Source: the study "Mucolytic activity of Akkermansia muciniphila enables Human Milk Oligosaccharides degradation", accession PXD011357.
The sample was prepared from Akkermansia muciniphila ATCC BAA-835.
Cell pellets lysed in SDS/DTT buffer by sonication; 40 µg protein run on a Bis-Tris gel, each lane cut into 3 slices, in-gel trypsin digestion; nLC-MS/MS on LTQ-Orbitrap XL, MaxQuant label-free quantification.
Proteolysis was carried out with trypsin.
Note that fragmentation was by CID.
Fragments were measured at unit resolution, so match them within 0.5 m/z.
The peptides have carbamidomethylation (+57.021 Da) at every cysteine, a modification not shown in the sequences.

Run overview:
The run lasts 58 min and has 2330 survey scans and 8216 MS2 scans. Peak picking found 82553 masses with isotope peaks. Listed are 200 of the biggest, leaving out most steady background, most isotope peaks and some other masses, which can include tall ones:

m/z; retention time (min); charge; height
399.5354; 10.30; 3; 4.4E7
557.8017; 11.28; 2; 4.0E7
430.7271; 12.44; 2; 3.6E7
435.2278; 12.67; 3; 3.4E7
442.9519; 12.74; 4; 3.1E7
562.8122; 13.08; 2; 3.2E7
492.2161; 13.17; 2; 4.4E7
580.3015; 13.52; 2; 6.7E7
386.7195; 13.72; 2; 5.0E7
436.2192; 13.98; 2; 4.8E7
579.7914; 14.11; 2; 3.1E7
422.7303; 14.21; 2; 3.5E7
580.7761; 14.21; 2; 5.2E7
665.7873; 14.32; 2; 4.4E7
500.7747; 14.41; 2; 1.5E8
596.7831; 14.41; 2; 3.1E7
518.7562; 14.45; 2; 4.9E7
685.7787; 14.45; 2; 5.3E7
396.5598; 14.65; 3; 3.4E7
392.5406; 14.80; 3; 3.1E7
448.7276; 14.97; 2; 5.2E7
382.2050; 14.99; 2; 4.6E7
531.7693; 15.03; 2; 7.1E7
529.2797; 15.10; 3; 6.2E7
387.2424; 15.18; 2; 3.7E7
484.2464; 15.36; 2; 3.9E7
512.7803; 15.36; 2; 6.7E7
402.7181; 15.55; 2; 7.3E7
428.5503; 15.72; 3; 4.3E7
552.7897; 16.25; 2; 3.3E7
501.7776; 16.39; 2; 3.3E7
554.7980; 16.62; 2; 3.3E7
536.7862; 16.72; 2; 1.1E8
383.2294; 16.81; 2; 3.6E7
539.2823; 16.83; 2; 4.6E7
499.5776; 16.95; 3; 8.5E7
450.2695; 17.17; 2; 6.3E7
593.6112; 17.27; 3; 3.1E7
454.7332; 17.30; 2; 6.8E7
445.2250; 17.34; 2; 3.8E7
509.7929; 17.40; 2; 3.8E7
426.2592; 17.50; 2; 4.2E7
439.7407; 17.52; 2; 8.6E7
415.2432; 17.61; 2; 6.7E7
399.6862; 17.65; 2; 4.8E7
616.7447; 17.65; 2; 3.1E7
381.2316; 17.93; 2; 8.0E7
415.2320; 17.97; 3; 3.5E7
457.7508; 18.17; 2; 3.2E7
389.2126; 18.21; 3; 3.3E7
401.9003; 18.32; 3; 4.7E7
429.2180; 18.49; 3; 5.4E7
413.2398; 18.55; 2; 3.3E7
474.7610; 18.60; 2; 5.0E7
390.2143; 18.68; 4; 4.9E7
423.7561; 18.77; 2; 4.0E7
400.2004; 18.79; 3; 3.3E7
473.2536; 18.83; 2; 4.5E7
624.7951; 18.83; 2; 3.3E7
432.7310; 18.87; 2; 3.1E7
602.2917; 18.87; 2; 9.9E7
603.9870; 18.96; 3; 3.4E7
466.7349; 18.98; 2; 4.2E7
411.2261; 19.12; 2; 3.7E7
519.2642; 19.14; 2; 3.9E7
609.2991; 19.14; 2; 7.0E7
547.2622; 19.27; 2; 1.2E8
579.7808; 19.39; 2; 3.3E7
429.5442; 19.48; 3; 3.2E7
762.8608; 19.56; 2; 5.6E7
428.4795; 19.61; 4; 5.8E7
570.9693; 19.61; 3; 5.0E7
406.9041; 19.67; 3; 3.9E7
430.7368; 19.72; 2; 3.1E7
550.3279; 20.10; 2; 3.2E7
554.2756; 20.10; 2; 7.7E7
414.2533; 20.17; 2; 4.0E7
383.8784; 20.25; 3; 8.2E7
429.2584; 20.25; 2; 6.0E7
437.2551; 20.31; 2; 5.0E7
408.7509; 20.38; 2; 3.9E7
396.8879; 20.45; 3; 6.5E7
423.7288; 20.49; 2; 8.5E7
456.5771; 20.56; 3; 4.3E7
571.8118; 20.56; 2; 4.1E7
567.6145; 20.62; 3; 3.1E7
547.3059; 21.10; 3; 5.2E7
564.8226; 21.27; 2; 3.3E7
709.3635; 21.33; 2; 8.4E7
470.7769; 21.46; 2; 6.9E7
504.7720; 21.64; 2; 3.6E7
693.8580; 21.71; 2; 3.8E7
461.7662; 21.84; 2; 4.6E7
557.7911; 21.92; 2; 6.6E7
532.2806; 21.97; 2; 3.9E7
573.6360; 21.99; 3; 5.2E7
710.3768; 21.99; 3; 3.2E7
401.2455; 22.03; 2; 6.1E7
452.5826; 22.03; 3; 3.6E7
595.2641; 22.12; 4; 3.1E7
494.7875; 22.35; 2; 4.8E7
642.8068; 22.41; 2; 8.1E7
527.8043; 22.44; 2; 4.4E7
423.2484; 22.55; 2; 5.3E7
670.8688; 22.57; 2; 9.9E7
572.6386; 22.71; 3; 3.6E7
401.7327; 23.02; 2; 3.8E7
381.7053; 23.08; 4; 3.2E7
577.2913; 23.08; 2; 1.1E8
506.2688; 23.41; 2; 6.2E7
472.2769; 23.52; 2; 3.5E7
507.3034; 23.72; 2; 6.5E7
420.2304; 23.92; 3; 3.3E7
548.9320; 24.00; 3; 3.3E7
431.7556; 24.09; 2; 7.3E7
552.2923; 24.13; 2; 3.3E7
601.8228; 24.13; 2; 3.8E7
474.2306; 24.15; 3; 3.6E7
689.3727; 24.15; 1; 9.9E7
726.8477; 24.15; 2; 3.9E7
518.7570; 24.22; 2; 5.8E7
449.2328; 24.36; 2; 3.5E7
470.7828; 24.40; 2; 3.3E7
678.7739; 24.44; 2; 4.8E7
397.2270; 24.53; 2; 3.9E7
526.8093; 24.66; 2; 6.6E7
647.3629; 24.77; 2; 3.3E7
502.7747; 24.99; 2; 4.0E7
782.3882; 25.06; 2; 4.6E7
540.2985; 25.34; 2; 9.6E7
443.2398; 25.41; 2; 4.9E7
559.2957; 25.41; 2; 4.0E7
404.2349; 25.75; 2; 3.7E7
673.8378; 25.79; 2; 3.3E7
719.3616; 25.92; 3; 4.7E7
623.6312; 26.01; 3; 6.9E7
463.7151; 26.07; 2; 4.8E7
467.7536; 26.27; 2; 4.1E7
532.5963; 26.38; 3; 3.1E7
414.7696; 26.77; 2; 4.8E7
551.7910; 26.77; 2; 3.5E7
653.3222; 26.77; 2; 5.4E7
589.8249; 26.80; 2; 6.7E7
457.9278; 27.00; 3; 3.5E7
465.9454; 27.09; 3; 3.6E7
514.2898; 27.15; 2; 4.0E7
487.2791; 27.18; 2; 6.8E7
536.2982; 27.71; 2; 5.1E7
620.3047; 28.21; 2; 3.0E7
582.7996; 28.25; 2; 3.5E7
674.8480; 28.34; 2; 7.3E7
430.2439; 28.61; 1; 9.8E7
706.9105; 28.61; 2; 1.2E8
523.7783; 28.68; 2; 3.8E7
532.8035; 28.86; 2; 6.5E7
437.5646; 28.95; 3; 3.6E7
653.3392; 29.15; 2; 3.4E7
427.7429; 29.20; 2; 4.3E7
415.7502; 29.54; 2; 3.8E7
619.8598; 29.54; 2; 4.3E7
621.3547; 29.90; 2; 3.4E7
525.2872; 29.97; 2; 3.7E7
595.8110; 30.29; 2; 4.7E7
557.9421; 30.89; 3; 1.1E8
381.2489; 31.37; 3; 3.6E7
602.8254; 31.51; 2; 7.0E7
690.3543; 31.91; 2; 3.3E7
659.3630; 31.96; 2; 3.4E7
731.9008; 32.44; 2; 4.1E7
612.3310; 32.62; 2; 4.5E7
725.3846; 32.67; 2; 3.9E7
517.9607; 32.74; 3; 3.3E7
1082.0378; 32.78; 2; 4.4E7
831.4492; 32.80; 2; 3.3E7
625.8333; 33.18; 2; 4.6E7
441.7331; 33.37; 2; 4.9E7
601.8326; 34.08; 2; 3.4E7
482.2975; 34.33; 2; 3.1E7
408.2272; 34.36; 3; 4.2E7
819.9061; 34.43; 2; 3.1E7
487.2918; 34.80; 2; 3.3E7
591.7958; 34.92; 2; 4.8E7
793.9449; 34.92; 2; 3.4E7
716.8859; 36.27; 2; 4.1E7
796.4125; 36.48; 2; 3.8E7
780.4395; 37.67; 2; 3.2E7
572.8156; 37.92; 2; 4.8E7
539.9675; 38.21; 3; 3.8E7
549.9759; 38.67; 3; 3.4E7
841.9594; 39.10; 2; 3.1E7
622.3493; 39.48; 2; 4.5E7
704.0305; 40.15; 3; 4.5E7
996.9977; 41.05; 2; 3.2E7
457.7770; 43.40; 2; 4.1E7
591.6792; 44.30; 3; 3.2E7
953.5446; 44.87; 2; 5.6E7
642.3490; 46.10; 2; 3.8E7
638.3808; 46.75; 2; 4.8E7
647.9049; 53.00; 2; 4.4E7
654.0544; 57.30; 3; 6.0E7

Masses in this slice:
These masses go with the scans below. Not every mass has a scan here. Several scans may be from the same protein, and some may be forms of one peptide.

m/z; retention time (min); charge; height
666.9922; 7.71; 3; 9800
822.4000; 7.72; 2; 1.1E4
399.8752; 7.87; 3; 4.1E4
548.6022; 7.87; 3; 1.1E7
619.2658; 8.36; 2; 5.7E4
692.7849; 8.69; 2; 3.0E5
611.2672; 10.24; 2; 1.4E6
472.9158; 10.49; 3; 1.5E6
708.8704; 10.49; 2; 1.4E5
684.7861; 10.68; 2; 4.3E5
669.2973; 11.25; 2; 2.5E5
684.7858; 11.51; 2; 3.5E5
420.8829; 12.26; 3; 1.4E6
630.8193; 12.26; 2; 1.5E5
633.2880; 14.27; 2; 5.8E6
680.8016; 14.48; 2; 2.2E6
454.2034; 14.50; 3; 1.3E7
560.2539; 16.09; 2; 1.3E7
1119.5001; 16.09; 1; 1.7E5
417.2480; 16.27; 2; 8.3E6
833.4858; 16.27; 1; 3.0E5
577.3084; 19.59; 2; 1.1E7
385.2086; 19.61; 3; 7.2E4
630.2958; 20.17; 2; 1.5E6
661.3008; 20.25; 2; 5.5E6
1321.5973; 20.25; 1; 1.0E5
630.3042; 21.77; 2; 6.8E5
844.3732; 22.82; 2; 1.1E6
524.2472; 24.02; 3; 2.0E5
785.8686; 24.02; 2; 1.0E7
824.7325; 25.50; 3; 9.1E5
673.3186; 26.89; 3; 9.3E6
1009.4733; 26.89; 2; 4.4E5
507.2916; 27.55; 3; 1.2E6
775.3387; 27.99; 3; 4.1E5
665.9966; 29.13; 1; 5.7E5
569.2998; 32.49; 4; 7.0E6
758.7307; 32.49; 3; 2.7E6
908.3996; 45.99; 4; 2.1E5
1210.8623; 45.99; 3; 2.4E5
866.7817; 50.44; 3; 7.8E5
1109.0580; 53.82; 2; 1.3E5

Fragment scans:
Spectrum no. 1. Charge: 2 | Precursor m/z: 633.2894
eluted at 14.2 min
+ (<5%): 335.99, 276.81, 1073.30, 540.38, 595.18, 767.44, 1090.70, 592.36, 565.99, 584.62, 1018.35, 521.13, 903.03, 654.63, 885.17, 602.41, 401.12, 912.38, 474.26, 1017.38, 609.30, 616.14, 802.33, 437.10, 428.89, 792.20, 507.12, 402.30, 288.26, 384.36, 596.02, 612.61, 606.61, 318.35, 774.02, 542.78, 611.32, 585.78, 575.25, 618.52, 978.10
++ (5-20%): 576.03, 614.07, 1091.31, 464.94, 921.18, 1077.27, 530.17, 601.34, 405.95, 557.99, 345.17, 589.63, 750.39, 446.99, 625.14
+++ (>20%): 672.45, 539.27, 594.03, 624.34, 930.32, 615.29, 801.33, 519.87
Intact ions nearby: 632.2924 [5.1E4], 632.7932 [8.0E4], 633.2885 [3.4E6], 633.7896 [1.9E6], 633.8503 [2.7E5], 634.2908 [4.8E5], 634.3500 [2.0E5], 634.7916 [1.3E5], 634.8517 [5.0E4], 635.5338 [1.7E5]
First choice: STM(ox)EEPTEGLR [firm]
Source protein: Uncharacterized protein (Amuc_1704, B2UMG6)
Fragment annotation:
mz,ion
335.99,b3
345.17,y3
401.12,y7(2+)
446.99,b4-H2O
464.94,b4
474.26,y4
530.17,y9-H2O(2+)
539.27,y9(2+)
576.03,b5-H2O
589.63,y10(2+)
594.03,b5
595.18,b5 M+1
624.34,precursor-H2O(2+)
672.45,y6
792.20,b7
801.33,y7
802.33,y7 M+1
912.38,y8-H2O
921.18,b8
930.32,y8
1073.30,b10-H2O
1077.27,y9
1091.31,b10

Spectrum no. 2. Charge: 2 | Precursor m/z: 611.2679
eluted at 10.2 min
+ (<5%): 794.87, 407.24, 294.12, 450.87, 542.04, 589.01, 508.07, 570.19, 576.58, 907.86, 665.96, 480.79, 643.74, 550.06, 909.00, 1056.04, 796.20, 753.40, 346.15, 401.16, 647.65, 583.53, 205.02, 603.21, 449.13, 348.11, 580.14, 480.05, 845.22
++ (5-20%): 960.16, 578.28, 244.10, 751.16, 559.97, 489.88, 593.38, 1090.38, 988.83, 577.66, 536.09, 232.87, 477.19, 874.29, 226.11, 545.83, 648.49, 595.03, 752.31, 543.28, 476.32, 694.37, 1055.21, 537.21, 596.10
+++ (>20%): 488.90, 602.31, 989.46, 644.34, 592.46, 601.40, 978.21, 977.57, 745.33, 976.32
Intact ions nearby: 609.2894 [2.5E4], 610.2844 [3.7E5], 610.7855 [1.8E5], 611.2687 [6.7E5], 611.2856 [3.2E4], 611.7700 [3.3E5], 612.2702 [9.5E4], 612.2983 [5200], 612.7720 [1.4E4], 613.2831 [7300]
First choice: MTDETPSTDPK [firm]
Source protein: Uncharacterized protein (Amuc_1704, B2UMG6)
Fragment annotation:
mz,ion
205.02,a2
226.11,y2-H2O
232.87,b2
244.10,y2
348.11,b3
449.13,a4
477.19,b4
545.83,y10(2+)
559.97,b5-H2O
578.28,b5
602.31,precursor-H2O(2+)
644.34,y6
745.33,y7
845.22,b8-H2O
874.29,y8
960.16,b9-H2O
978.21,b9
989.46,y9
1090.38,y10

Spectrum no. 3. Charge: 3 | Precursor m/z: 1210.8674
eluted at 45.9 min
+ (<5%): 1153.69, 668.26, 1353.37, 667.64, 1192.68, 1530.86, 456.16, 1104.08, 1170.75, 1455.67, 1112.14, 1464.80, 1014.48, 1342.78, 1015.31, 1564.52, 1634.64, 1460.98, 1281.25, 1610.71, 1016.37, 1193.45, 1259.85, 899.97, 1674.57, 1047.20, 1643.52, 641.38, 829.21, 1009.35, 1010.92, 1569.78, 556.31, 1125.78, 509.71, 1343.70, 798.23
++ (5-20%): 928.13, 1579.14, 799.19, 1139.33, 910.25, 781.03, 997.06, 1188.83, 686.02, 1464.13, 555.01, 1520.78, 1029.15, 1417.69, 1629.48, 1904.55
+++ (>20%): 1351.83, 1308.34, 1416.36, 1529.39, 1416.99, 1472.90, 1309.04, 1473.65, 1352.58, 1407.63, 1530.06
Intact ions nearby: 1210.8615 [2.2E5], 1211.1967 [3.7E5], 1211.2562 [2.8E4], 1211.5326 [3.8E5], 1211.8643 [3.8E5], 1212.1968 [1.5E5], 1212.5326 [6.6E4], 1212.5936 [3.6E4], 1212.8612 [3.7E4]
First choice: EGASEVLLESPAAVEQDFESNHFEDCYDVTDK [good]
Fragment annotation:
mz,ion
555.01,b6-H2O
686.02,b7
781.03,b8-H2O
799.19,b8
899.97,y7
910.25,b9-H2O
928.13,b9
997.06,y8-H2O or b10-H2O
1010.92,y16(2+)
1112.14,b11
1139.33,y18(2+)
1188.83,y19(2+)
1259.85,y21(2+)
1308.34,y22(2+) or b24(2+)
1351.83,y23(2+)
1407.63,y24-H2O(2+)
1416.36,y24(2+)
1472.90,y25(2+)
1529.39,y26(2+)
1579.14,y27(2+)
1610.71,b16
1629.48,y13
1643.52,y28(2+)

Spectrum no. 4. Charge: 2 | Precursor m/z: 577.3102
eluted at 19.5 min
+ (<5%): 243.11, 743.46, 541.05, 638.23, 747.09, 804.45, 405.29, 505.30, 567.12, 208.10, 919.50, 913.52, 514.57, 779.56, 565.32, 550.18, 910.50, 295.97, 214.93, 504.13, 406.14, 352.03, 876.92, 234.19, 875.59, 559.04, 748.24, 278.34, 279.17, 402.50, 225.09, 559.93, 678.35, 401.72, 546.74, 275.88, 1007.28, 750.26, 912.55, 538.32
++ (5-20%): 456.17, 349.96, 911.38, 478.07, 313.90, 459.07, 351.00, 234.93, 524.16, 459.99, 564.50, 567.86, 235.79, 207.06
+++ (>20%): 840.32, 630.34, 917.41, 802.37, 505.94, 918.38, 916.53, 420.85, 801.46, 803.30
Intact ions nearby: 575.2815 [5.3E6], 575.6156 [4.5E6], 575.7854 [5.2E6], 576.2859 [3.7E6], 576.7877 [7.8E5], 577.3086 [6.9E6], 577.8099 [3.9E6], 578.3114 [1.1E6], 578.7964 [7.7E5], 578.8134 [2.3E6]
First choice: ELAPIPEQEK [firm]
Source protein: Uncharacterized protein (Amuc_1704, B2UMG6)
Fragment annotation:
mz,ion
214.93,a2
225.09,b2-H2O
243.11,b2
295.97,b3-H2O
313.90,b3
420.85,y7(2+)
456.17,y8(2+)
524.16,b5
630.34,y5
750.26,b7
840.32,y7
911.38,y8
912.55,y8 M+1

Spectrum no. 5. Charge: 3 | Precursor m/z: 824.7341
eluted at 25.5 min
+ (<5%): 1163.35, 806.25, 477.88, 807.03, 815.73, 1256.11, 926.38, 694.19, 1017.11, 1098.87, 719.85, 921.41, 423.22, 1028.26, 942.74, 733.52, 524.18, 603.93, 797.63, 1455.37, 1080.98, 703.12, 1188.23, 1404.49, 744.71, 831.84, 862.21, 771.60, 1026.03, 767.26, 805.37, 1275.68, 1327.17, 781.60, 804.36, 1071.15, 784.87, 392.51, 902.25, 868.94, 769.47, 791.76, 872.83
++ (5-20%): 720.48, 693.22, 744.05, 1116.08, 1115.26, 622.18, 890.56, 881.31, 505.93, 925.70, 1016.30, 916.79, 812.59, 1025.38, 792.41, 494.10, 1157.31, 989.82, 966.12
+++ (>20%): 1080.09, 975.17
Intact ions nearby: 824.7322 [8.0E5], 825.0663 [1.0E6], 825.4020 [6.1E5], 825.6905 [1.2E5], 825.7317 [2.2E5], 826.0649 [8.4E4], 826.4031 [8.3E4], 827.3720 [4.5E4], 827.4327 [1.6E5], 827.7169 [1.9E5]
Compared with scan 4, this peptide measures about 1318.57 Da heavier. The peaks in common include scan 4's b5. Moved by the same mass, divided by the ion's charge: scan 4's y7(2+) to 1080.09 (y19(2+) here), y8(2+) to 1115.26 (y20(2+) here).
First choice: ELAPIPEQEKASEEEVAQAM(ox)EK [firm]
Source protein: Uncharacterized protein (Amuc_1704, B2UMG6)
Fragment annotation:
mz,ion
423.22,y3
494.10,y4
524.18,b5
603.93,b11(2+)
622.18,y5
693.22,y6
694.19,y6 M+1
720.48,y19(3+)
733.52,y13(2+)
744.05,y20(3+)
792.41,y7
831.84,b15-H2O(2+)
881.31,b16-H2O(2+)
890.56,b16(2+)
916.79,b17-H2O(2+)
921.41,y8
925.70,b17(2+)
975.17,y17(2+)
989.82,b18(2+)
1016.30,b19-H2O(2+)
1025.38,b19(2+)
1080.09,y19(2+)
1098.87,b20(2+)
1115.26,y20(2+)

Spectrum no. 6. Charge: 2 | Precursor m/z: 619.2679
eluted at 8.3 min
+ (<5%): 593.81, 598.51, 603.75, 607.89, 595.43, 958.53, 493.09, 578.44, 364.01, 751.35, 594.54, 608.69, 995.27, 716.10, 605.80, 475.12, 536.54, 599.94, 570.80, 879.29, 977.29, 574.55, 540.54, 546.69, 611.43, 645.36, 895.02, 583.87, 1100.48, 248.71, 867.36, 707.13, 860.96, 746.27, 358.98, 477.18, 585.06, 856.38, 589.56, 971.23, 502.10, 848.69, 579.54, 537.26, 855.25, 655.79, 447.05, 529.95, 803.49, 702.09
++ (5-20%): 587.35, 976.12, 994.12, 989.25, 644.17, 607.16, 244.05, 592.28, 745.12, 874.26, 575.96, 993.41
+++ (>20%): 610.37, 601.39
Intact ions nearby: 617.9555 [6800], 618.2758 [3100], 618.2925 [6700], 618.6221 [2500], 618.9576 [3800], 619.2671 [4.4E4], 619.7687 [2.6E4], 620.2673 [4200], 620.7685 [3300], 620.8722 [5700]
Compared with scan 2, this peptide measures about 16.00 Da heavier. Shared peaks include scan 2's y2, y6, y7, y8 and y9. Shifted by that mass: scan 2's b3 to 364.01, b4 to 493.09, b9 to 994.12.
First choice: M(ox)TDETPSTDPK [firm]
Source protein: Uncharacterized protein (Amuc_1704, B2UMG6)
Fragment annotation:
mz,ion
244.05,y2
358.98,y3
364.01,b3
475.12,b4-H2O
493.09,b4
575.96,b5-H2O
610.37,precursor-H2O(2+)
644.17,y6
645.36,y6 M+1
745.12,y7
746.27,y7 M+1
874.26,y8
879.29,b8
976.12,b9-H2O
977.29,b9-H2O M+1
989.25,y9
994.12,b9
995.27,b9 M+1

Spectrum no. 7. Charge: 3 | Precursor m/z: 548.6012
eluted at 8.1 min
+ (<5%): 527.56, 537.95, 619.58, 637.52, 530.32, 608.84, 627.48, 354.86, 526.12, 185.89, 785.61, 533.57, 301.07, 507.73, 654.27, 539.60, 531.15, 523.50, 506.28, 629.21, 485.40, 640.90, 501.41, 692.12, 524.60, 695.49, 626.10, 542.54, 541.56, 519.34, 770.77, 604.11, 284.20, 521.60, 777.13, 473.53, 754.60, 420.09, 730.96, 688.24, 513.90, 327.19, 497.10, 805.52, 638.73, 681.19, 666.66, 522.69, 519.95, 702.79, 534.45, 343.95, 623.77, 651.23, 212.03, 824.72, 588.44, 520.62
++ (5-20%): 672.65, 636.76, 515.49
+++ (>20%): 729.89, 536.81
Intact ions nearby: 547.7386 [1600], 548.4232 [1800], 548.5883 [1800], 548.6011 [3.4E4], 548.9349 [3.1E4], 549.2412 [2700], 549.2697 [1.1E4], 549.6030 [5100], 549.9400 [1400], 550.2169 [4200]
First choice: GQDAPATDSATPEKQK [good]
Source protein: Uncharacterized protein (Amuc_1704, B2UMG6)
Fragment annotation:
mz,ion
185.89,b2
301.07,b3
636.76,y12(2+)
672.65,y13(2+)
729.89,y14(2+)

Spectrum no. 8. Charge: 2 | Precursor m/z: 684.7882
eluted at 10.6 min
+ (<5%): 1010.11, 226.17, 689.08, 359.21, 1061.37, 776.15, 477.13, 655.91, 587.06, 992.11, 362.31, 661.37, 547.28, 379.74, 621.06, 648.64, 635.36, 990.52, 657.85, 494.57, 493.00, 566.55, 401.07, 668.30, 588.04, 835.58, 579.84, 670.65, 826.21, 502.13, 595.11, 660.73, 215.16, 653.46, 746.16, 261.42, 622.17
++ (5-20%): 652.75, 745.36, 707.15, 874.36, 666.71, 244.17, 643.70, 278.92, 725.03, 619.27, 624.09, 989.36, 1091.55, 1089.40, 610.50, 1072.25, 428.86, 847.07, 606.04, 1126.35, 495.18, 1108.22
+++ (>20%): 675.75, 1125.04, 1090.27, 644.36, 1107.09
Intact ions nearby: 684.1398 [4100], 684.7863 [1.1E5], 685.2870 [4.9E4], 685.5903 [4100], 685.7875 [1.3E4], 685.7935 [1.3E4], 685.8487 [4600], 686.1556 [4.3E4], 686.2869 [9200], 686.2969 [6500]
Relative to scan 6, this peptide measures about 131.04 Da heavier. The peaks in common include scan 6's y2, y3, y6, y7, y8 and y9. Moved by the same mass: scan 6's b4 to 624.09 (b5 here), b8 to 1010.11 (b9 here), b9 to 1125.04 (b10 here).
First choice: MM(ox)TDETPSTDPK [good]; M(ox)MTDETPSTDPK [speculative]
Source protein: Uncharacterized protein (Amuc_1704, B2UMG6)
Fragment annotation for the leading candidate:
mz,ion
226.17,y2-H2O
244.17,y2
278.92,b2
359.21,y3
477.13,b4-H2O
547.28,y5
606.04,b5-H2O
619.27,y11(2+)
624.09,b5
644.36,y6
675.75,precursor-H2O(2+)
707.15,b6-H2O
725.03,b6
745.36,y7
746.16,y7 M+1
874.36,y8
989.36,y9
990.52,y9 M+1
1010.11,b9
1072.25,y10-H2O
1090.27,y10
1125.04,b10

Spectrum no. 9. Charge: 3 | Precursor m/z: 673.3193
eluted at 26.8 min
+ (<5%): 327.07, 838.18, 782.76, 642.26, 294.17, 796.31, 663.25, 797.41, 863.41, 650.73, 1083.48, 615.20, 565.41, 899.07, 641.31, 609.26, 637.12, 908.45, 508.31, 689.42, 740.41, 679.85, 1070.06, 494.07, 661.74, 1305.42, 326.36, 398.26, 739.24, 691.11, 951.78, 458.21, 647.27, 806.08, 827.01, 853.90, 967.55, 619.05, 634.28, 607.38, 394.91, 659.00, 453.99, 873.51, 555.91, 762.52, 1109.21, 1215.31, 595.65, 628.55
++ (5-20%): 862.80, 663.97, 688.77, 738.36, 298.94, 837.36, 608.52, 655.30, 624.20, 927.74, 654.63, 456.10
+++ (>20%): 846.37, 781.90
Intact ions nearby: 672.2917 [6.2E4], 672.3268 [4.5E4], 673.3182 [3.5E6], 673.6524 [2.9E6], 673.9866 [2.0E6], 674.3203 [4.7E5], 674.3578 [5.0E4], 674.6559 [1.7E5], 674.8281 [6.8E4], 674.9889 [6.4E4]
First choice: YYESVEQEVEAPKGDFK [firm]
Source protein: Uncharacterized protein (Amuc_1704, B2UMG6)
Fragment annotation:
mz,ion
294.17,y2
298.94,a2
327.07,b2
456.10,b3
642.26,b5
655.30,b11-H2O(2+)
663.97,b11(2+)
688.77,y12(2+)
738.36,y13(2+)
781.90,y14(2+)
796.31,b14-H2O(2+)
837.36,y15-H2O(2+)
846.37,y15(2+)
862.80,b15(2+)

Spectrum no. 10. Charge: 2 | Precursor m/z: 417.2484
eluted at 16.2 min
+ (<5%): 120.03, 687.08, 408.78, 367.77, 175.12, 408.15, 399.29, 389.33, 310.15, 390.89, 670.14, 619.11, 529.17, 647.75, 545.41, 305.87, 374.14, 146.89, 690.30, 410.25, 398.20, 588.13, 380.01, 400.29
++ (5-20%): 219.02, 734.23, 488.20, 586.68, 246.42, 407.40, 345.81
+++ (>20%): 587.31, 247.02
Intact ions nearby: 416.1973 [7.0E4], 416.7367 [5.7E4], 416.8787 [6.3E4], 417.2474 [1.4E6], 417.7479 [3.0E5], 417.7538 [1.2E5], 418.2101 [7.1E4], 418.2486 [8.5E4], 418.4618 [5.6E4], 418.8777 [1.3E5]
First choice: VFVNGAVK [firm]
Source protein: Uncharacterized protein (Amuc_1704, B2UMG6)
Fragment annotation:
mz,ion
120.03,imm. F
219.02,a2
247.02,b2
367.77,y7(2+)
408.15,precursor-H2O(2+)
488.20,y5
587.31,y6
687.08,b7
734.23,y7

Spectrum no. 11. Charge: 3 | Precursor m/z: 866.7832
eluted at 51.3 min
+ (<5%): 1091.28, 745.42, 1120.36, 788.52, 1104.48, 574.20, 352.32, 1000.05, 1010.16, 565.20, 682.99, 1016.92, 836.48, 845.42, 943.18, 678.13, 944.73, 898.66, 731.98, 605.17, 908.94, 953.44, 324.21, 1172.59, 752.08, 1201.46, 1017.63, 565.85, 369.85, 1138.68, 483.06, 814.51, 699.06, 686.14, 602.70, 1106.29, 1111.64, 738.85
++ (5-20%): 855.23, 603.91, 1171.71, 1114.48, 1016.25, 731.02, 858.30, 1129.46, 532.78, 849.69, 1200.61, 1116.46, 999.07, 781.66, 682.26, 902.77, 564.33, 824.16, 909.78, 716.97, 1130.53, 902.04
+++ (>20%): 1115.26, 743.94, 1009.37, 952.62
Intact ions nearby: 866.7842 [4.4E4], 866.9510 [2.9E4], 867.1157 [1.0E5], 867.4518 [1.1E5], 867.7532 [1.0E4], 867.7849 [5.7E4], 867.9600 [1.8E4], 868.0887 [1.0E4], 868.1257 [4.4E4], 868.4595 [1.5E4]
First choice: QQIPDLSGLADFQFGPAWARPGAR [good]
Source protein: Uncharacterized protein (Amuc_1704, B2UMG6)
Fragment annotation:
mz,ion
564.33,b5-H2O
731.02,y13(2+)
743.94,y21(3+)
788.52,y14(2+)
858.30,b16(2+)
908.94,y17(2+)
952.62,y18(2+) or b9
1009.37,y19(2+)
1115.26,y21(2+)
1138.68,b11
1171.71,y22(2+)

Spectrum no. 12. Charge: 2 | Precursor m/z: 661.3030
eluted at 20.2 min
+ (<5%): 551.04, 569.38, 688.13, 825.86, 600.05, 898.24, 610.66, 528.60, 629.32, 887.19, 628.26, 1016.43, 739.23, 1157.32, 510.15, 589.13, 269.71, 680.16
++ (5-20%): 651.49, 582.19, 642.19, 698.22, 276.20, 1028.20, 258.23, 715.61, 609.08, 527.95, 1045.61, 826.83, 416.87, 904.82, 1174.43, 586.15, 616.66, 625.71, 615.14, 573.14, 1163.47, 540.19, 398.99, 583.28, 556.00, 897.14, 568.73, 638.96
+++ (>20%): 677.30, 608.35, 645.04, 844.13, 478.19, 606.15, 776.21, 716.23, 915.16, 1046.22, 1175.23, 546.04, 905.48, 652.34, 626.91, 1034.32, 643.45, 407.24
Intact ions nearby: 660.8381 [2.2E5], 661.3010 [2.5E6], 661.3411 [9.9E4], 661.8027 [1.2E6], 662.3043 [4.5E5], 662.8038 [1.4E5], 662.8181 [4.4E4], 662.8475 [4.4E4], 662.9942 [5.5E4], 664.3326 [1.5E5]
First choice: ASEEEVAQAMEK [firm]
Source protein: Uncharacterized protein (Amuc_1704, B2UMG6)
Fragment annotation:
mz,ion
276.20,y2
398.99,b4-H2O
407.24,y3
416.87,b4
478.19,y4
527.95,b5-H2O
546.04,b5
582.19,y10(2+)
589.13,y5-NH3
606.15,y5
616.66,y11-H2O(2+)
625.71,y11(2+)
645.04,b6
652.34,precursor-H2O(2+)
677.30,y6
688.13,a7
698.22,b7-H2O
716.23,b7
776.21,y7
844.13,b8
897.14,b9-H2O
905.48,y8
915.16,b9
1016.43,y9-H2O
1028.20,b10-H2O
1034.32,y9
1046.22,b10
1157.32,b11-H2O
1163.47,y10
1175.23,b11

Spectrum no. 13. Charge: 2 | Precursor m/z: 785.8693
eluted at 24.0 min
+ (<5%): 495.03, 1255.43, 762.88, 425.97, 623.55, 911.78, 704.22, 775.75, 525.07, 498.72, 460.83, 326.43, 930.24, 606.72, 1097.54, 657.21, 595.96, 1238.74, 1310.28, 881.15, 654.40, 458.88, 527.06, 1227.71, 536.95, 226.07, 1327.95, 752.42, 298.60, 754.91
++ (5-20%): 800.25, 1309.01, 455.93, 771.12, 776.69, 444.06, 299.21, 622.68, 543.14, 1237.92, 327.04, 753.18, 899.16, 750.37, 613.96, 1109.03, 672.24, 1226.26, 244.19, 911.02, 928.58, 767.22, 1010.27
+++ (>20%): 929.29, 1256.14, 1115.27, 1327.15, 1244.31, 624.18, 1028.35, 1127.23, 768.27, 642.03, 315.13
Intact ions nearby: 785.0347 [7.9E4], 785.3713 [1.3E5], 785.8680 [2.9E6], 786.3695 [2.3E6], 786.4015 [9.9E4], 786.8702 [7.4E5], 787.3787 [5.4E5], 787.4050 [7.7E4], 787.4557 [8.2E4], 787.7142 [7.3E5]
Relative to scan 9, this peptide measures about 447.21 Da lighter. Recurring here: that scan's b2, b3 and b5. Moved by the same mass, divided by the ion's charge: scan 9's y15(2+) to 622.68 (y11(2+) here).
First choice: YYESVEQEVEAPK [firm]
Source protein: Uncharacterized protein (Amuc_1704, B2UMG6)
Fragment annotation:
mz,ion
226.07,y2-H2O
315.13,y3
327.04,b2
425.97,y4-H2O
444.06,y4
455.93,b3
543.14,y5 or b4
613.96,a5 or y11-H2O(2+)
622.68,y11(2+)
624.18,b5-H2O
642.03,b5
672.24,y6
704.22,y12(2+)
753.18,b6-H2O
771.12,b6
776.69,precursor-H2O(2+)
800.25,y7
881.15,b7-H2O
899.16,b7
929.29,y8
930.24,y8 M+1
1028.35,y9
1115.27,y10
1127.23,b9
1226.26,y11-H2O
1244.31,y11
1256.14,b10
1310.28,b11-NH3
1327.15,b11
1327.95,b11 M+1

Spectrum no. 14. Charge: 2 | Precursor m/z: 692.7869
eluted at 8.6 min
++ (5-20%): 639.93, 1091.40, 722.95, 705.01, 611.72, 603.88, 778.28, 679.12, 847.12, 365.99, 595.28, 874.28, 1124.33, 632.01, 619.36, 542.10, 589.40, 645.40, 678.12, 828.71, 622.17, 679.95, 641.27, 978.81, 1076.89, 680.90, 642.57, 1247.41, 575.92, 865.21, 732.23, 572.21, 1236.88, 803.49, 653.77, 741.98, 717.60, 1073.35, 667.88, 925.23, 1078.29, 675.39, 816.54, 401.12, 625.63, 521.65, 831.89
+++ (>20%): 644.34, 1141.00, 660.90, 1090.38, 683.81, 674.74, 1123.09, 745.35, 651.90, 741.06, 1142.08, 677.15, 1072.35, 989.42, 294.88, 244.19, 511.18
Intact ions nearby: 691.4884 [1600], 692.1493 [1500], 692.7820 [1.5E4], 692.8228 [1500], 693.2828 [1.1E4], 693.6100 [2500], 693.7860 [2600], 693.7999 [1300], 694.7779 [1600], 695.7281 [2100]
Relative to scan 8, this peptide measures about 16.00 Da heavier. Recurring here: that scan's y2, y6, y7, y8, y9, y10 and y11(2+). Moved by the same mass: that scan's b2 to 294.88, b5 to 639.93, b6 to 741.06.
First choice: M(ox)M(ox)TDETPSTDPK [firm]
Source protein: Uncharacterized protein (Amuc_1704, B2UMG6)
Fragment annotation:
mz,ion
244.19,y2
294.88,b2
511.18,b4
619.36,y11(2+)
622.17,b5-H2O
639.93,b5
644.34,y6
645.40,y6 M+1
683.81,precursor-H2O(2+)
741.06,b6
741.98,b6 M+1
745.35,y7
874.28,y8
925.23,b8
989.42,y9
1072.35,y10-H2O
1090.38,y10
1091.40,y10 M+1

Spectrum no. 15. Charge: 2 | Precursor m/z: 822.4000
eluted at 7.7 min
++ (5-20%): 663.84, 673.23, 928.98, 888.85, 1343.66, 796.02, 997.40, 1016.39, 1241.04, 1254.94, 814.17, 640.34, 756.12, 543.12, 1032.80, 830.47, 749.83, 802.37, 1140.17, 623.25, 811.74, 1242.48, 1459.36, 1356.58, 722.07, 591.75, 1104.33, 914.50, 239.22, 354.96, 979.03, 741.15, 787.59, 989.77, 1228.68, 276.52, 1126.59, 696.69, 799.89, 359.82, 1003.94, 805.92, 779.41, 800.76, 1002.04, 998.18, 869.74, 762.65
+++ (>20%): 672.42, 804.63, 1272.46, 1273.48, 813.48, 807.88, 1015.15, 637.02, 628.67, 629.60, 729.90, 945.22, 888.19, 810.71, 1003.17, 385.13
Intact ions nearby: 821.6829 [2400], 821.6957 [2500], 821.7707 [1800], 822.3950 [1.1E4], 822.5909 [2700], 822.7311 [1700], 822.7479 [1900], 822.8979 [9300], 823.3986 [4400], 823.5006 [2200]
The same neutral mass as scan 7, at another charge and at about the same time. Recurring here: that scan's y12(2+), y13(2+) and y14(2+).
First choice: GQDAPATDSATPEKQK [firm]
Source protein: Uncharacterized protein (Amuc_1704, B2UMG6)
Fragment annotation:
mz,ion
354.96,b4-NH3
385.13,y3-H2O
623.25,b7-H2O
637.02,y12(2+)
672.42,y13(2+)
729.90,y14(2+)
756.12,b8
813.48,precursor-H2O(2+)
814.17,precursor-NH3(2+)
888.19,y8
997.40,b11-H2O
1003.17,y9
1015.15,b11
1104.33,y10
1272.46,y12
1273.48,y12 M+1
1343.66,y13

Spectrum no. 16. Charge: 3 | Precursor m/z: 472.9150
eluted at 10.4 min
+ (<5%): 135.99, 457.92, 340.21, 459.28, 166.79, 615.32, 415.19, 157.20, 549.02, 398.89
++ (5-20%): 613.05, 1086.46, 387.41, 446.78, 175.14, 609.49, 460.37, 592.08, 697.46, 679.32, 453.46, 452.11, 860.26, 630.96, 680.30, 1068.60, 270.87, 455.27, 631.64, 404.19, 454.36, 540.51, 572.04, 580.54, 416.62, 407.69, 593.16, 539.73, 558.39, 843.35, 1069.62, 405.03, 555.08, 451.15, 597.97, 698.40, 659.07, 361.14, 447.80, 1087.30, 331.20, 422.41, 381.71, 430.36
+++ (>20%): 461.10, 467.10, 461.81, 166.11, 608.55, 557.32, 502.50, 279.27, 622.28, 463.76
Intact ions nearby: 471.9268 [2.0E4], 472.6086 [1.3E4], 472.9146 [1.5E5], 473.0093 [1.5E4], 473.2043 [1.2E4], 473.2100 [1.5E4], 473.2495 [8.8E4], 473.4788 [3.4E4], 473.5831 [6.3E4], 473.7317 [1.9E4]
First choice: QERPVSYPERR [firm]
Source protein: Uncharacterized protein (Amuc_1704, B2UMG6)
Fragment annotation:
mz,ion
135.99,imm. Y
166.11,y2(2+)
175.14,y1
279.27,y4(2+)
331.20,y2
387.41,y9(3+)
404.19,y6(2+)
460.37,y3
467.10,precursor-H2O(3+)
502.50,y8(2+)
557.32,y4
558.39,y4 M+1
580.54,y9(2+)
613.05,b10-H2O(2+)
622.28,b10(2+)
679.32,b6-H2O
697.46,b6
698.40,b6 M+1
860.26,b7
1068.60,b9-H2O
1069.62,b9-H2O M+1
1086.46,b9
1087.30,b9 M+1

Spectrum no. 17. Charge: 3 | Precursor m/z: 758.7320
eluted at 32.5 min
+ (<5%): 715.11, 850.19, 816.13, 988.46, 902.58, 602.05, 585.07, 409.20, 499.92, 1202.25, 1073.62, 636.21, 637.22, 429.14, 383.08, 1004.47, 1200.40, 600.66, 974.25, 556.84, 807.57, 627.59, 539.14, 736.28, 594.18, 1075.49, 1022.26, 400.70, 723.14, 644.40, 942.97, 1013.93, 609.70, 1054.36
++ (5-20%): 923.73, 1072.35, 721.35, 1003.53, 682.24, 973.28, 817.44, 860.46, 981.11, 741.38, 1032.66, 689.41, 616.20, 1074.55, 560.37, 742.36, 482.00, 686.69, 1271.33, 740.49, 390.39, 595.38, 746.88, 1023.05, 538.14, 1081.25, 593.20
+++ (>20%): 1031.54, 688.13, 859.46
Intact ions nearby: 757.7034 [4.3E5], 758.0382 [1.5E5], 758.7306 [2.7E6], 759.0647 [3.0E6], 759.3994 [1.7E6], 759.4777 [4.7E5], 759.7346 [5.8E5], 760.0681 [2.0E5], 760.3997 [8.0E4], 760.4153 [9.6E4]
First choice: IVTDKSEEAVQAWQEAVSKR [firm]
Source protein: Uncharacterized protein (Amuc_1704, B2UMG6)
Fragment annotation:
mz,ion
409.20,y7(2+)
429.14,b4
560.37,y5
602.05,y10(2+)
616.20,y16(3+)
644.40,b6
686.69,y12(2+)
688.13,y18(3+)
689.41,y6
721.35,y19(3+) or b13-NH3(2+)
816.13,y14(2+)
817.44,y7
859.46,y15(2+)
902.58,b8
923.73,y16(2+)
942.97,b17(2+)
981.11,y17(2+)
1003.53,y8
1004.47,y8 M+1
1031.54,y18(2+)
1074.55,y9
1075.49,y9 M+1
1081.25,y19(2+)

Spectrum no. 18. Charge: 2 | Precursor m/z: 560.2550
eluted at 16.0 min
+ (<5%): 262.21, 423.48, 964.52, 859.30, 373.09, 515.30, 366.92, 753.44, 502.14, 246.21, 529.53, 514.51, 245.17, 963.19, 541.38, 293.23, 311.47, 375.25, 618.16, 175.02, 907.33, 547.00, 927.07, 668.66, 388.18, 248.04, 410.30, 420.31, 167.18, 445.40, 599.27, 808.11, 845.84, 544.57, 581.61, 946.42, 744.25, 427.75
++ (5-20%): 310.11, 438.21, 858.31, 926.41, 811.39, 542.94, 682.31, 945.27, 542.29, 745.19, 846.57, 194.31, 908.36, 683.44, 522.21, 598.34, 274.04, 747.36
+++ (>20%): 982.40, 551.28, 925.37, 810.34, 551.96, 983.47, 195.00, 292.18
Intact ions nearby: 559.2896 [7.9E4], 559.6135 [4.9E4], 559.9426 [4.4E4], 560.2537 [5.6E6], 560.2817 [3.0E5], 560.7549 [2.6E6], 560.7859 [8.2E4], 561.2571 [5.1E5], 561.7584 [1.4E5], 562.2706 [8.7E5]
First choice: HGDGACFISR [firm]
Source protein: Uncharacterized protein (Amuc_1704, B2UMG6)
Fragment annotation:
mz,ion
167.18,a2
175.02,y1
195.00,b2
245.17,y2-NH3
262.21,y2
292.18,b3-H2O
310.11,b3
375.25,y3
438.21,b5
522.21,y4
551.28,precursor-H2O(2+)
682.31,y5
683.44,y5 M+1
745.19,b7
753.44,y6
810.34,y7
811.39,y7 M+1
858.31,b8
859.30,b8 M+1
907.33,y8-H2O
908.36,y8-NH3
925.37,y8
926.41,y8 M+1
945.27,b9
946.42,b9 M+1
982.40,y9
983.47,y9 M+1

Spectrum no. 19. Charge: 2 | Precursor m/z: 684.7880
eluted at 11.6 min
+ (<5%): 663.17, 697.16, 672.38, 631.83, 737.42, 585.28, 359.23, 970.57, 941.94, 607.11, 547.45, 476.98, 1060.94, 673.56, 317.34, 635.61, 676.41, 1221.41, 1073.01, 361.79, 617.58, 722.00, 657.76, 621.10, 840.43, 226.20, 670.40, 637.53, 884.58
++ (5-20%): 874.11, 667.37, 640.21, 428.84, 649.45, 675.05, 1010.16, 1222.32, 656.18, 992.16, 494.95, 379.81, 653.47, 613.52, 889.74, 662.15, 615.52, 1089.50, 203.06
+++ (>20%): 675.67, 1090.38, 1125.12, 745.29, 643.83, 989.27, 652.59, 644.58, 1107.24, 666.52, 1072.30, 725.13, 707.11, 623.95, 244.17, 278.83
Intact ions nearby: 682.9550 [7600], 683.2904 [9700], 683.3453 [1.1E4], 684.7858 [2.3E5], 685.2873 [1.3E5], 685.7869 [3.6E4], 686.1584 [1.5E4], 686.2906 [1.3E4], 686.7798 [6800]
The same precursor as scan 8. A modification may sit on another residue here, which would move the fragments between the two sites. The peaks in common include scan 8's b9, b10, y2, y3, y7, y8, y9 and y10.
First choice: M(ox)MTDETPSTDPK [fair]; MM(ox)TDETPSTDPK [speculative]
Source protein: Uncharacterized protein (Amuc_1704, B2UMG6)
Fragment annotation for the leading candidate:
mz,ion
244.17,y2
278.83,b2
359.23,y3
379.81,b3
428.84,y8-H2O(2+)
476.98,b4-H2O
494.95,b4
623.95,b5
643.83,y6
675.67,precursor-H2O(2+)
697.16,a6
707.11,b6-H2O
725.13,b6
745.29,y7
874.11,y8
989.27,y9
992.16,b9-H2O
1010.16,b9
1072.30,y10-H2O
1090.38,y10
1107.24,b10-H2O
1125.12,b10
1221.41,y11
1222.32,b11

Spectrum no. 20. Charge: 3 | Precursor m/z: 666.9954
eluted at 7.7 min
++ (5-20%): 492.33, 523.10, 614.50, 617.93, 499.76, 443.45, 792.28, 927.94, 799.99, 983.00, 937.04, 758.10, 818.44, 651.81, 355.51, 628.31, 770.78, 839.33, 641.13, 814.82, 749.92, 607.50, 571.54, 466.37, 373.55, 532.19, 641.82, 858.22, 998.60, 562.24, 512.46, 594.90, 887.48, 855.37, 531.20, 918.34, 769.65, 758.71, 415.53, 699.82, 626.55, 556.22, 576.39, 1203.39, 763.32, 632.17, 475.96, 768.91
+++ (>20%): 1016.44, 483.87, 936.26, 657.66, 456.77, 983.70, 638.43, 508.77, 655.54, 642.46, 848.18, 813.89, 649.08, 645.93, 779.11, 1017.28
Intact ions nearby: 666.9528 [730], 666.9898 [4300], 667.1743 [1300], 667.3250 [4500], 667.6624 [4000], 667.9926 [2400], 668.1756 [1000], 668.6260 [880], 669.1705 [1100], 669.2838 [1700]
First choice: KPEEKGQDAPATDSATPEK [firm]
Source protein: Uncharacterized protein (Amuc_1704, B2UMG6)
Fragment annotation:
mz,ion
456.77,b8(2+) or b13(3+)
492.33,b9(2+)
508.77,y10(2+)
576.39,b11(2+)
632.17,y6
763.32,b15(2+)
813.89,b16(2+) or y16-H2O(2+)
848.18,y8
887.48,y17(2+)
936.26,y18(2+)
1016.44,y10
1017.28,y10 M+1

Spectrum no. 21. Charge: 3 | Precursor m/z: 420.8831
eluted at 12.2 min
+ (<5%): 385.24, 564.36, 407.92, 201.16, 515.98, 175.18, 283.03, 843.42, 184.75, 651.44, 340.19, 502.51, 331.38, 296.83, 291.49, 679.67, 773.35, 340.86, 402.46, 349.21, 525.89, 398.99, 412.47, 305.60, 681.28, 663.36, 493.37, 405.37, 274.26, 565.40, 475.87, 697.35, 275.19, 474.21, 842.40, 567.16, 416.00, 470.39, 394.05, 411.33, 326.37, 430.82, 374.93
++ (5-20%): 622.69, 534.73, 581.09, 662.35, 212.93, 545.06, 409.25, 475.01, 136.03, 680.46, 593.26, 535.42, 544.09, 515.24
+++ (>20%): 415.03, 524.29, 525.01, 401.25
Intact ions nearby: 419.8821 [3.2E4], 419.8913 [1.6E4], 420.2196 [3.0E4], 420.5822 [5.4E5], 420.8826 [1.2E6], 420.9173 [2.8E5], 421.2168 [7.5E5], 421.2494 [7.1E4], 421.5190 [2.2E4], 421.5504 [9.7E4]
Against scan 16, this peptide measures about 156.10 Da lighter. Shared peaks include that scan's y1. Moved by the same mass, divided by the ion's charge: scan 16's b10(2+) to 544.09 (b9(2+) here), y4 to 401.25 (y3 here), y4(2+) to 201.16 (y3(2+) here), y9(2+) to 502.51 (y8(2+) here).
First choice: QERPVSYPER [firm]
Source protein: Uncharacterized protein (Amuc_1704, B2UMG6)
Fragment annotation:
mz,ion
136.03,imm. Y
175.18,y1
201.16,y3(2+)
296.83,b5-H2O(2+)
340.19,b6-H2O(2+)
401.25,y3
415.03,precursor-H2O(3+)
502.51,y8(2+)
534.73,b9-H2O(2+)
544.09,b9(2+)
564.36,y4
565.40,y4 M+1
651.44,y5
843.42,b7-NH3

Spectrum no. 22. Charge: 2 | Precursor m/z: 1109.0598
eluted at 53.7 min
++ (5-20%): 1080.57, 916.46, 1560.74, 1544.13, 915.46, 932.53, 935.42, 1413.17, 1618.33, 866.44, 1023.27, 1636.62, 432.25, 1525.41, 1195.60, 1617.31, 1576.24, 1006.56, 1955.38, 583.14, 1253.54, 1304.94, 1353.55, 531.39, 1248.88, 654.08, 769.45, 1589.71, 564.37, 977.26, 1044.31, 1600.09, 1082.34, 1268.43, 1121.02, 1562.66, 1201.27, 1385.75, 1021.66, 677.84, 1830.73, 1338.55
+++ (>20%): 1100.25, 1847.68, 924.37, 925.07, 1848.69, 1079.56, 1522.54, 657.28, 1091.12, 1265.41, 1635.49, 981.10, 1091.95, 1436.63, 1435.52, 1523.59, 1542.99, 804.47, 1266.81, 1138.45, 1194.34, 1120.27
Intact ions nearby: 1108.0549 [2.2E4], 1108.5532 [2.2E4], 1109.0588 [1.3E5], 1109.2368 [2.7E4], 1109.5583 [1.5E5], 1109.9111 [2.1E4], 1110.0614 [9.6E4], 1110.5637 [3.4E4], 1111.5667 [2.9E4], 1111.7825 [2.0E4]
First choice: QQIPDLSGLADFQFGPAWAR [firm]
Source protein: Uncharacterized protein (Amuc_1704, B2UMG6)
Fragment annotation:
mz,ion
432.25,y3
583.14,y5-NH3
657.28,y6
804.47,y7
915.46,y17-H2O(2+) or y8-NH3
924.37,y17(2+) or a9
932.53,y8
935.42,b9-NH3
981.10,y18(2+)
1023.27,b10
1079.56,y9
1080.57,y9 M+1
1100.25,precursor-H2O(2+)
1120.27,b11-H2O
1138.45,b11
1194.34,y10
1265.41,y11
1268.43,b12-NH3
1435.52,y13
1436.63,y13 M+1
1522.54,y14
1523.59,y14 M+1
1560.74,b14
1635.49,y15
1636.62,y15 M+1
1830.73,y17-NH3
1847.68,y17
1848.69,y17 M+1

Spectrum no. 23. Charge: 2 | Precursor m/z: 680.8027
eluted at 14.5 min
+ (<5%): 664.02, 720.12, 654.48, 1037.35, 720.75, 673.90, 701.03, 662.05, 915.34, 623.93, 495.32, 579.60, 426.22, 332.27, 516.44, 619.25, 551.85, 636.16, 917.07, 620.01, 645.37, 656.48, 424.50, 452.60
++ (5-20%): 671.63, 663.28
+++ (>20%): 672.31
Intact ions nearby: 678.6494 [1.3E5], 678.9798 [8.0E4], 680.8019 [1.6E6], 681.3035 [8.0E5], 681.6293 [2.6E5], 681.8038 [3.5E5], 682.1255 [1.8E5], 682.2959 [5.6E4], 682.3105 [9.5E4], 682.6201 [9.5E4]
First choice: QENGPDLYHCK [good]
Source protein: Uncharacterized protein (Amuc_1704, B2UMG6)
Fragment annotation:
mz,ion
671.63,precursor-H2O(2+)
720.12,y5
1037.35,b9-NH3

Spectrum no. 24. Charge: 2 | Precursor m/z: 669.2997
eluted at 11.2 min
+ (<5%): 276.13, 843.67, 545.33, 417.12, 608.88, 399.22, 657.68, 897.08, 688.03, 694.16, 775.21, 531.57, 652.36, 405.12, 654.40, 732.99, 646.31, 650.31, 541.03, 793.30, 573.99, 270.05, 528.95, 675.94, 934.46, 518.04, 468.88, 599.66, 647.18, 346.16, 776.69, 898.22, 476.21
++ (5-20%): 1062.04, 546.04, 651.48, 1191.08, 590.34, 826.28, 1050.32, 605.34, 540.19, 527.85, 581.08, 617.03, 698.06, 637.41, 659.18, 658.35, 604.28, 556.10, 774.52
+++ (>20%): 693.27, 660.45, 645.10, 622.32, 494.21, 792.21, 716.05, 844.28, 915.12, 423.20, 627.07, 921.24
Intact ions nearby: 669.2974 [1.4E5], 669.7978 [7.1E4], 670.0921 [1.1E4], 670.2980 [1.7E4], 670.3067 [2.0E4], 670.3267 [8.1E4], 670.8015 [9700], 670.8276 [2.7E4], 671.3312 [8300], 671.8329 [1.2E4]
Against scan 12, this peptide measures about 15.99 Da heavier. Recurring here: scan 12's b4, b5, b6, b7, b8, b9 and y2. Shifted by that mass: that scan's b10 to 1062.04, b11 to 1191.08, y3 to 423.20, y4 to 494.21, y5 to 622.32.
First choice: ASEEEVAQAM(ox)EK [firm]
Source protein: Uncharacterized protein (Amuc_1704, B2UMG6)
Fragment annotation:
mz,ion
270.05,b3-H2O
276.13,y2
405.12,y3-H2O
417.12,b4
423.20,y3
476.21,y4-H2O
494.21,y4
518.04,a5
527.85,b5-H2O
528.95,b5-H2O M+1
546.04,b5
581.08,y10-H2O(2+)
590.34,y10(2+)
617.03,a6
622.32,y5
627.07,b6-H2O
645.10,b6
660.45,precursor-H2O(2+)
693.27,y6
694.16,y6 M+1
698.06,b7-H2O
716.05,b7
775.21,y7-NH3
792.21,y7
793.30,y7 M+1
826.28,b8-H2O
844.28,b8
915.12,b9
921.24,y8
1050.32,y9
1062.04,b10
1191.08,b11

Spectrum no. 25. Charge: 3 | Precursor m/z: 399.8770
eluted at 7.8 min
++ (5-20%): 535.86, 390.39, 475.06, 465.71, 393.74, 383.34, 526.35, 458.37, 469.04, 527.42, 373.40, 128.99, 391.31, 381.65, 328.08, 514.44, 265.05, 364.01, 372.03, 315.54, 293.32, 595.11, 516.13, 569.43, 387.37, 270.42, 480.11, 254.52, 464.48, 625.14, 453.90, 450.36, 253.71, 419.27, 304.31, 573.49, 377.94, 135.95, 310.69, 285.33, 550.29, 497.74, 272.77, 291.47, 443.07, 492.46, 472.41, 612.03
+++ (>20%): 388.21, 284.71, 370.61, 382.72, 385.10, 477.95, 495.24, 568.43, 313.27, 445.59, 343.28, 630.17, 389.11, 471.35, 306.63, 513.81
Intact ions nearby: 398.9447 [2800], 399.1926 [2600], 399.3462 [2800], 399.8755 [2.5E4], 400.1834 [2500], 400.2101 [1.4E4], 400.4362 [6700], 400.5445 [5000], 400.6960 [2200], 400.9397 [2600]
First choice: GNHYTGPARPK [firm]
Source protein: Uncharacterized protein (Amuc_1704, B2UMG6)
Fragment annotation:
mz,ion
284.71,y5(2+)
313.27,y6(2+)
315.54,b6(2+)
364.01,y7(2+) or b7(2+)
445.59,y8(2+)
471.35,y4
477.95,b9(2+)
513.81,y9(2+)
526.35,b10(2+)
568.43,y5
569.43,y5 M+1
630.17,b6

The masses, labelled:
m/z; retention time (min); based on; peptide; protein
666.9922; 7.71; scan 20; KPEEKGQDAPATDSATPEK; Uncharacterized protein (B2UMG6)
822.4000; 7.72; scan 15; GQDAPATDSATPEKQK; Uncharacterized protein (B2UMG6)
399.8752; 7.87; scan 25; GNHYTGPARPK; Uncharacterized protein (B2UMG6)
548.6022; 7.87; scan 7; GQDAPATDSATPEKQK; Uncharacterized protein (B2UMG6)
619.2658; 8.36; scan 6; M(ox)TDETPSTDPK; Uncharacterized protein (B2UMG6)
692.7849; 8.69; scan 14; M(ox)M(ox)TDETPSTDPK; Uncharacterized protein (B2UMG6)
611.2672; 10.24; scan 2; MTDETPSTDPK; Uncharacterized protein (B2UMG6)
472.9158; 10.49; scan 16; QERPVSYPERR; Uncharacterized protein (B2UMG6)
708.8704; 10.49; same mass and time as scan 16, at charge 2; QERPVSYPERR; Uncharacterized protein (B2UMG6)
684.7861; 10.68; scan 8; MM(ox)TDETPSTDPK (site uncertain); Uncharacterized protein (B2UMG6)
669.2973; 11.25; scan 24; ASEEEVAQAM(ox)EK; Uncharacterized protein (B2UMG6)
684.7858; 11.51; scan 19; M(ox)MTDETPSTDPK (site uncertain); Uncharacterized protein (B2UMG6)
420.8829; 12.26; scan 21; QERPVSYPER; Uncharacterized protein (B2UMG6)
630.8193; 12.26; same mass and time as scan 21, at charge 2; QERPVSYPER; Uncharacterized protein (B2UMG6)
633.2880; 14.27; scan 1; STM(ox)EEPTEGLR; Uncharacterized protein (B2UMG6)
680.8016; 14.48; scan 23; QENGPDLYHCK; Uncharacterized protein (B2UMG6)
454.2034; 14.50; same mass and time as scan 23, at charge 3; QENGPDLYHCK; Uncharacterized protein (B2UMG6)
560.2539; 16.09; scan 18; HGDGACFISR; Uncharacterized protein (B2UMG6)
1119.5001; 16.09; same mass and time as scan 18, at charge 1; HGDGACFISR; Uncharacterized protein (B2UMG6)
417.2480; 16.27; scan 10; VFVNGAVK; Uncharacterized protein (B2UMG6)
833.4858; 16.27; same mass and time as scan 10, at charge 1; VFVNGAVK; Uncharacterized protein (B2UMG6)
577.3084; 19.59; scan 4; ELAPIPEQEK; Uncharacterized protein (B2UMG6)
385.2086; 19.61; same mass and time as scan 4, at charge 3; ELAPIPEQEK; Uncharacterized protein (B2UMG6)
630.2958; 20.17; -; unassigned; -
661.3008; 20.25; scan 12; ASEEEVAQAMEK; Uncharacterized protein (B2UMG6)
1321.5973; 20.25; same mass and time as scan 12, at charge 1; ASEEEVAQAMEK; Uncharacterized protein (B2UMG6)
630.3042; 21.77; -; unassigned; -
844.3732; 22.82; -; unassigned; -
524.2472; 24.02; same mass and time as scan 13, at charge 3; YYESVEQEVEAPK; Uncharacterized protein (B2UMG6)
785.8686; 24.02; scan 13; YYESVEQEVEAPK; Uncharacterized protein (B2UMG6)
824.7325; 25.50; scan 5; ELAPIPEQEKASEEEVAQAM(ox)EK; Uncharacterized protein (B2UMG6)
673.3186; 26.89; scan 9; YYESVEQEVEAPKGDFK; Uncharacterized protein (B2UMG6)
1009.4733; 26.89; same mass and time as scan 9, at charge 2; YYESVEQEVEAPKGDFK; Uncharacterized protein (B2UMG6)
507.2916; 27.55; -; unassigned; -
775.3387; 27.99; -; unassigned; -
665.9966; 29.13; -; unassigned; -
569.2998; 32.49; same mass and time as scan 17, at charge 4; IVTDKSEEAVQAWQEAVSKR; Uncharacterized protein (B2UMG6)
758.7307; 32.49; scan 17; IVTDKSEEAVQAWQEAVSKR; Uncharacterized protein (B2UMG6)
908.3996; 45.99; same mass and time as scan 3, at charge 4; EGASEVLLESPAAVEQDFESNHFEDCYDVTDK; -
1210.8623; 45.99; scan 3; EGASEVLLESPAAVEQDFESNHFEDCYDVTDK; -
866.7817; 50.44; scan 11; QQIPDLSGLADFQFGPAWARPGAR; Uncharacterized protein (B2UMG6)
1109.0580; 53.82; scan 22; QQIPDLSGLADFQFGPAWAR; Uncharacterized protein (B2UMG6)

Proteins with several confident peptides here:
- Scans 1, 2, 4, 5, 6, 7, 8, 9, 10, 11, 12, 13, 14, 15, 16, 17, 18, 19, 20, 21, 22, 23, 24 and 25: 19 peptides of Uncharacterized protein (Amuc_1704, B2UMG6). These scans cover residues 1-47, 103-113, 160-180, 196-212, 256-275, 315-322, 368-378, 411-432 and 479-499 of its 547 residues.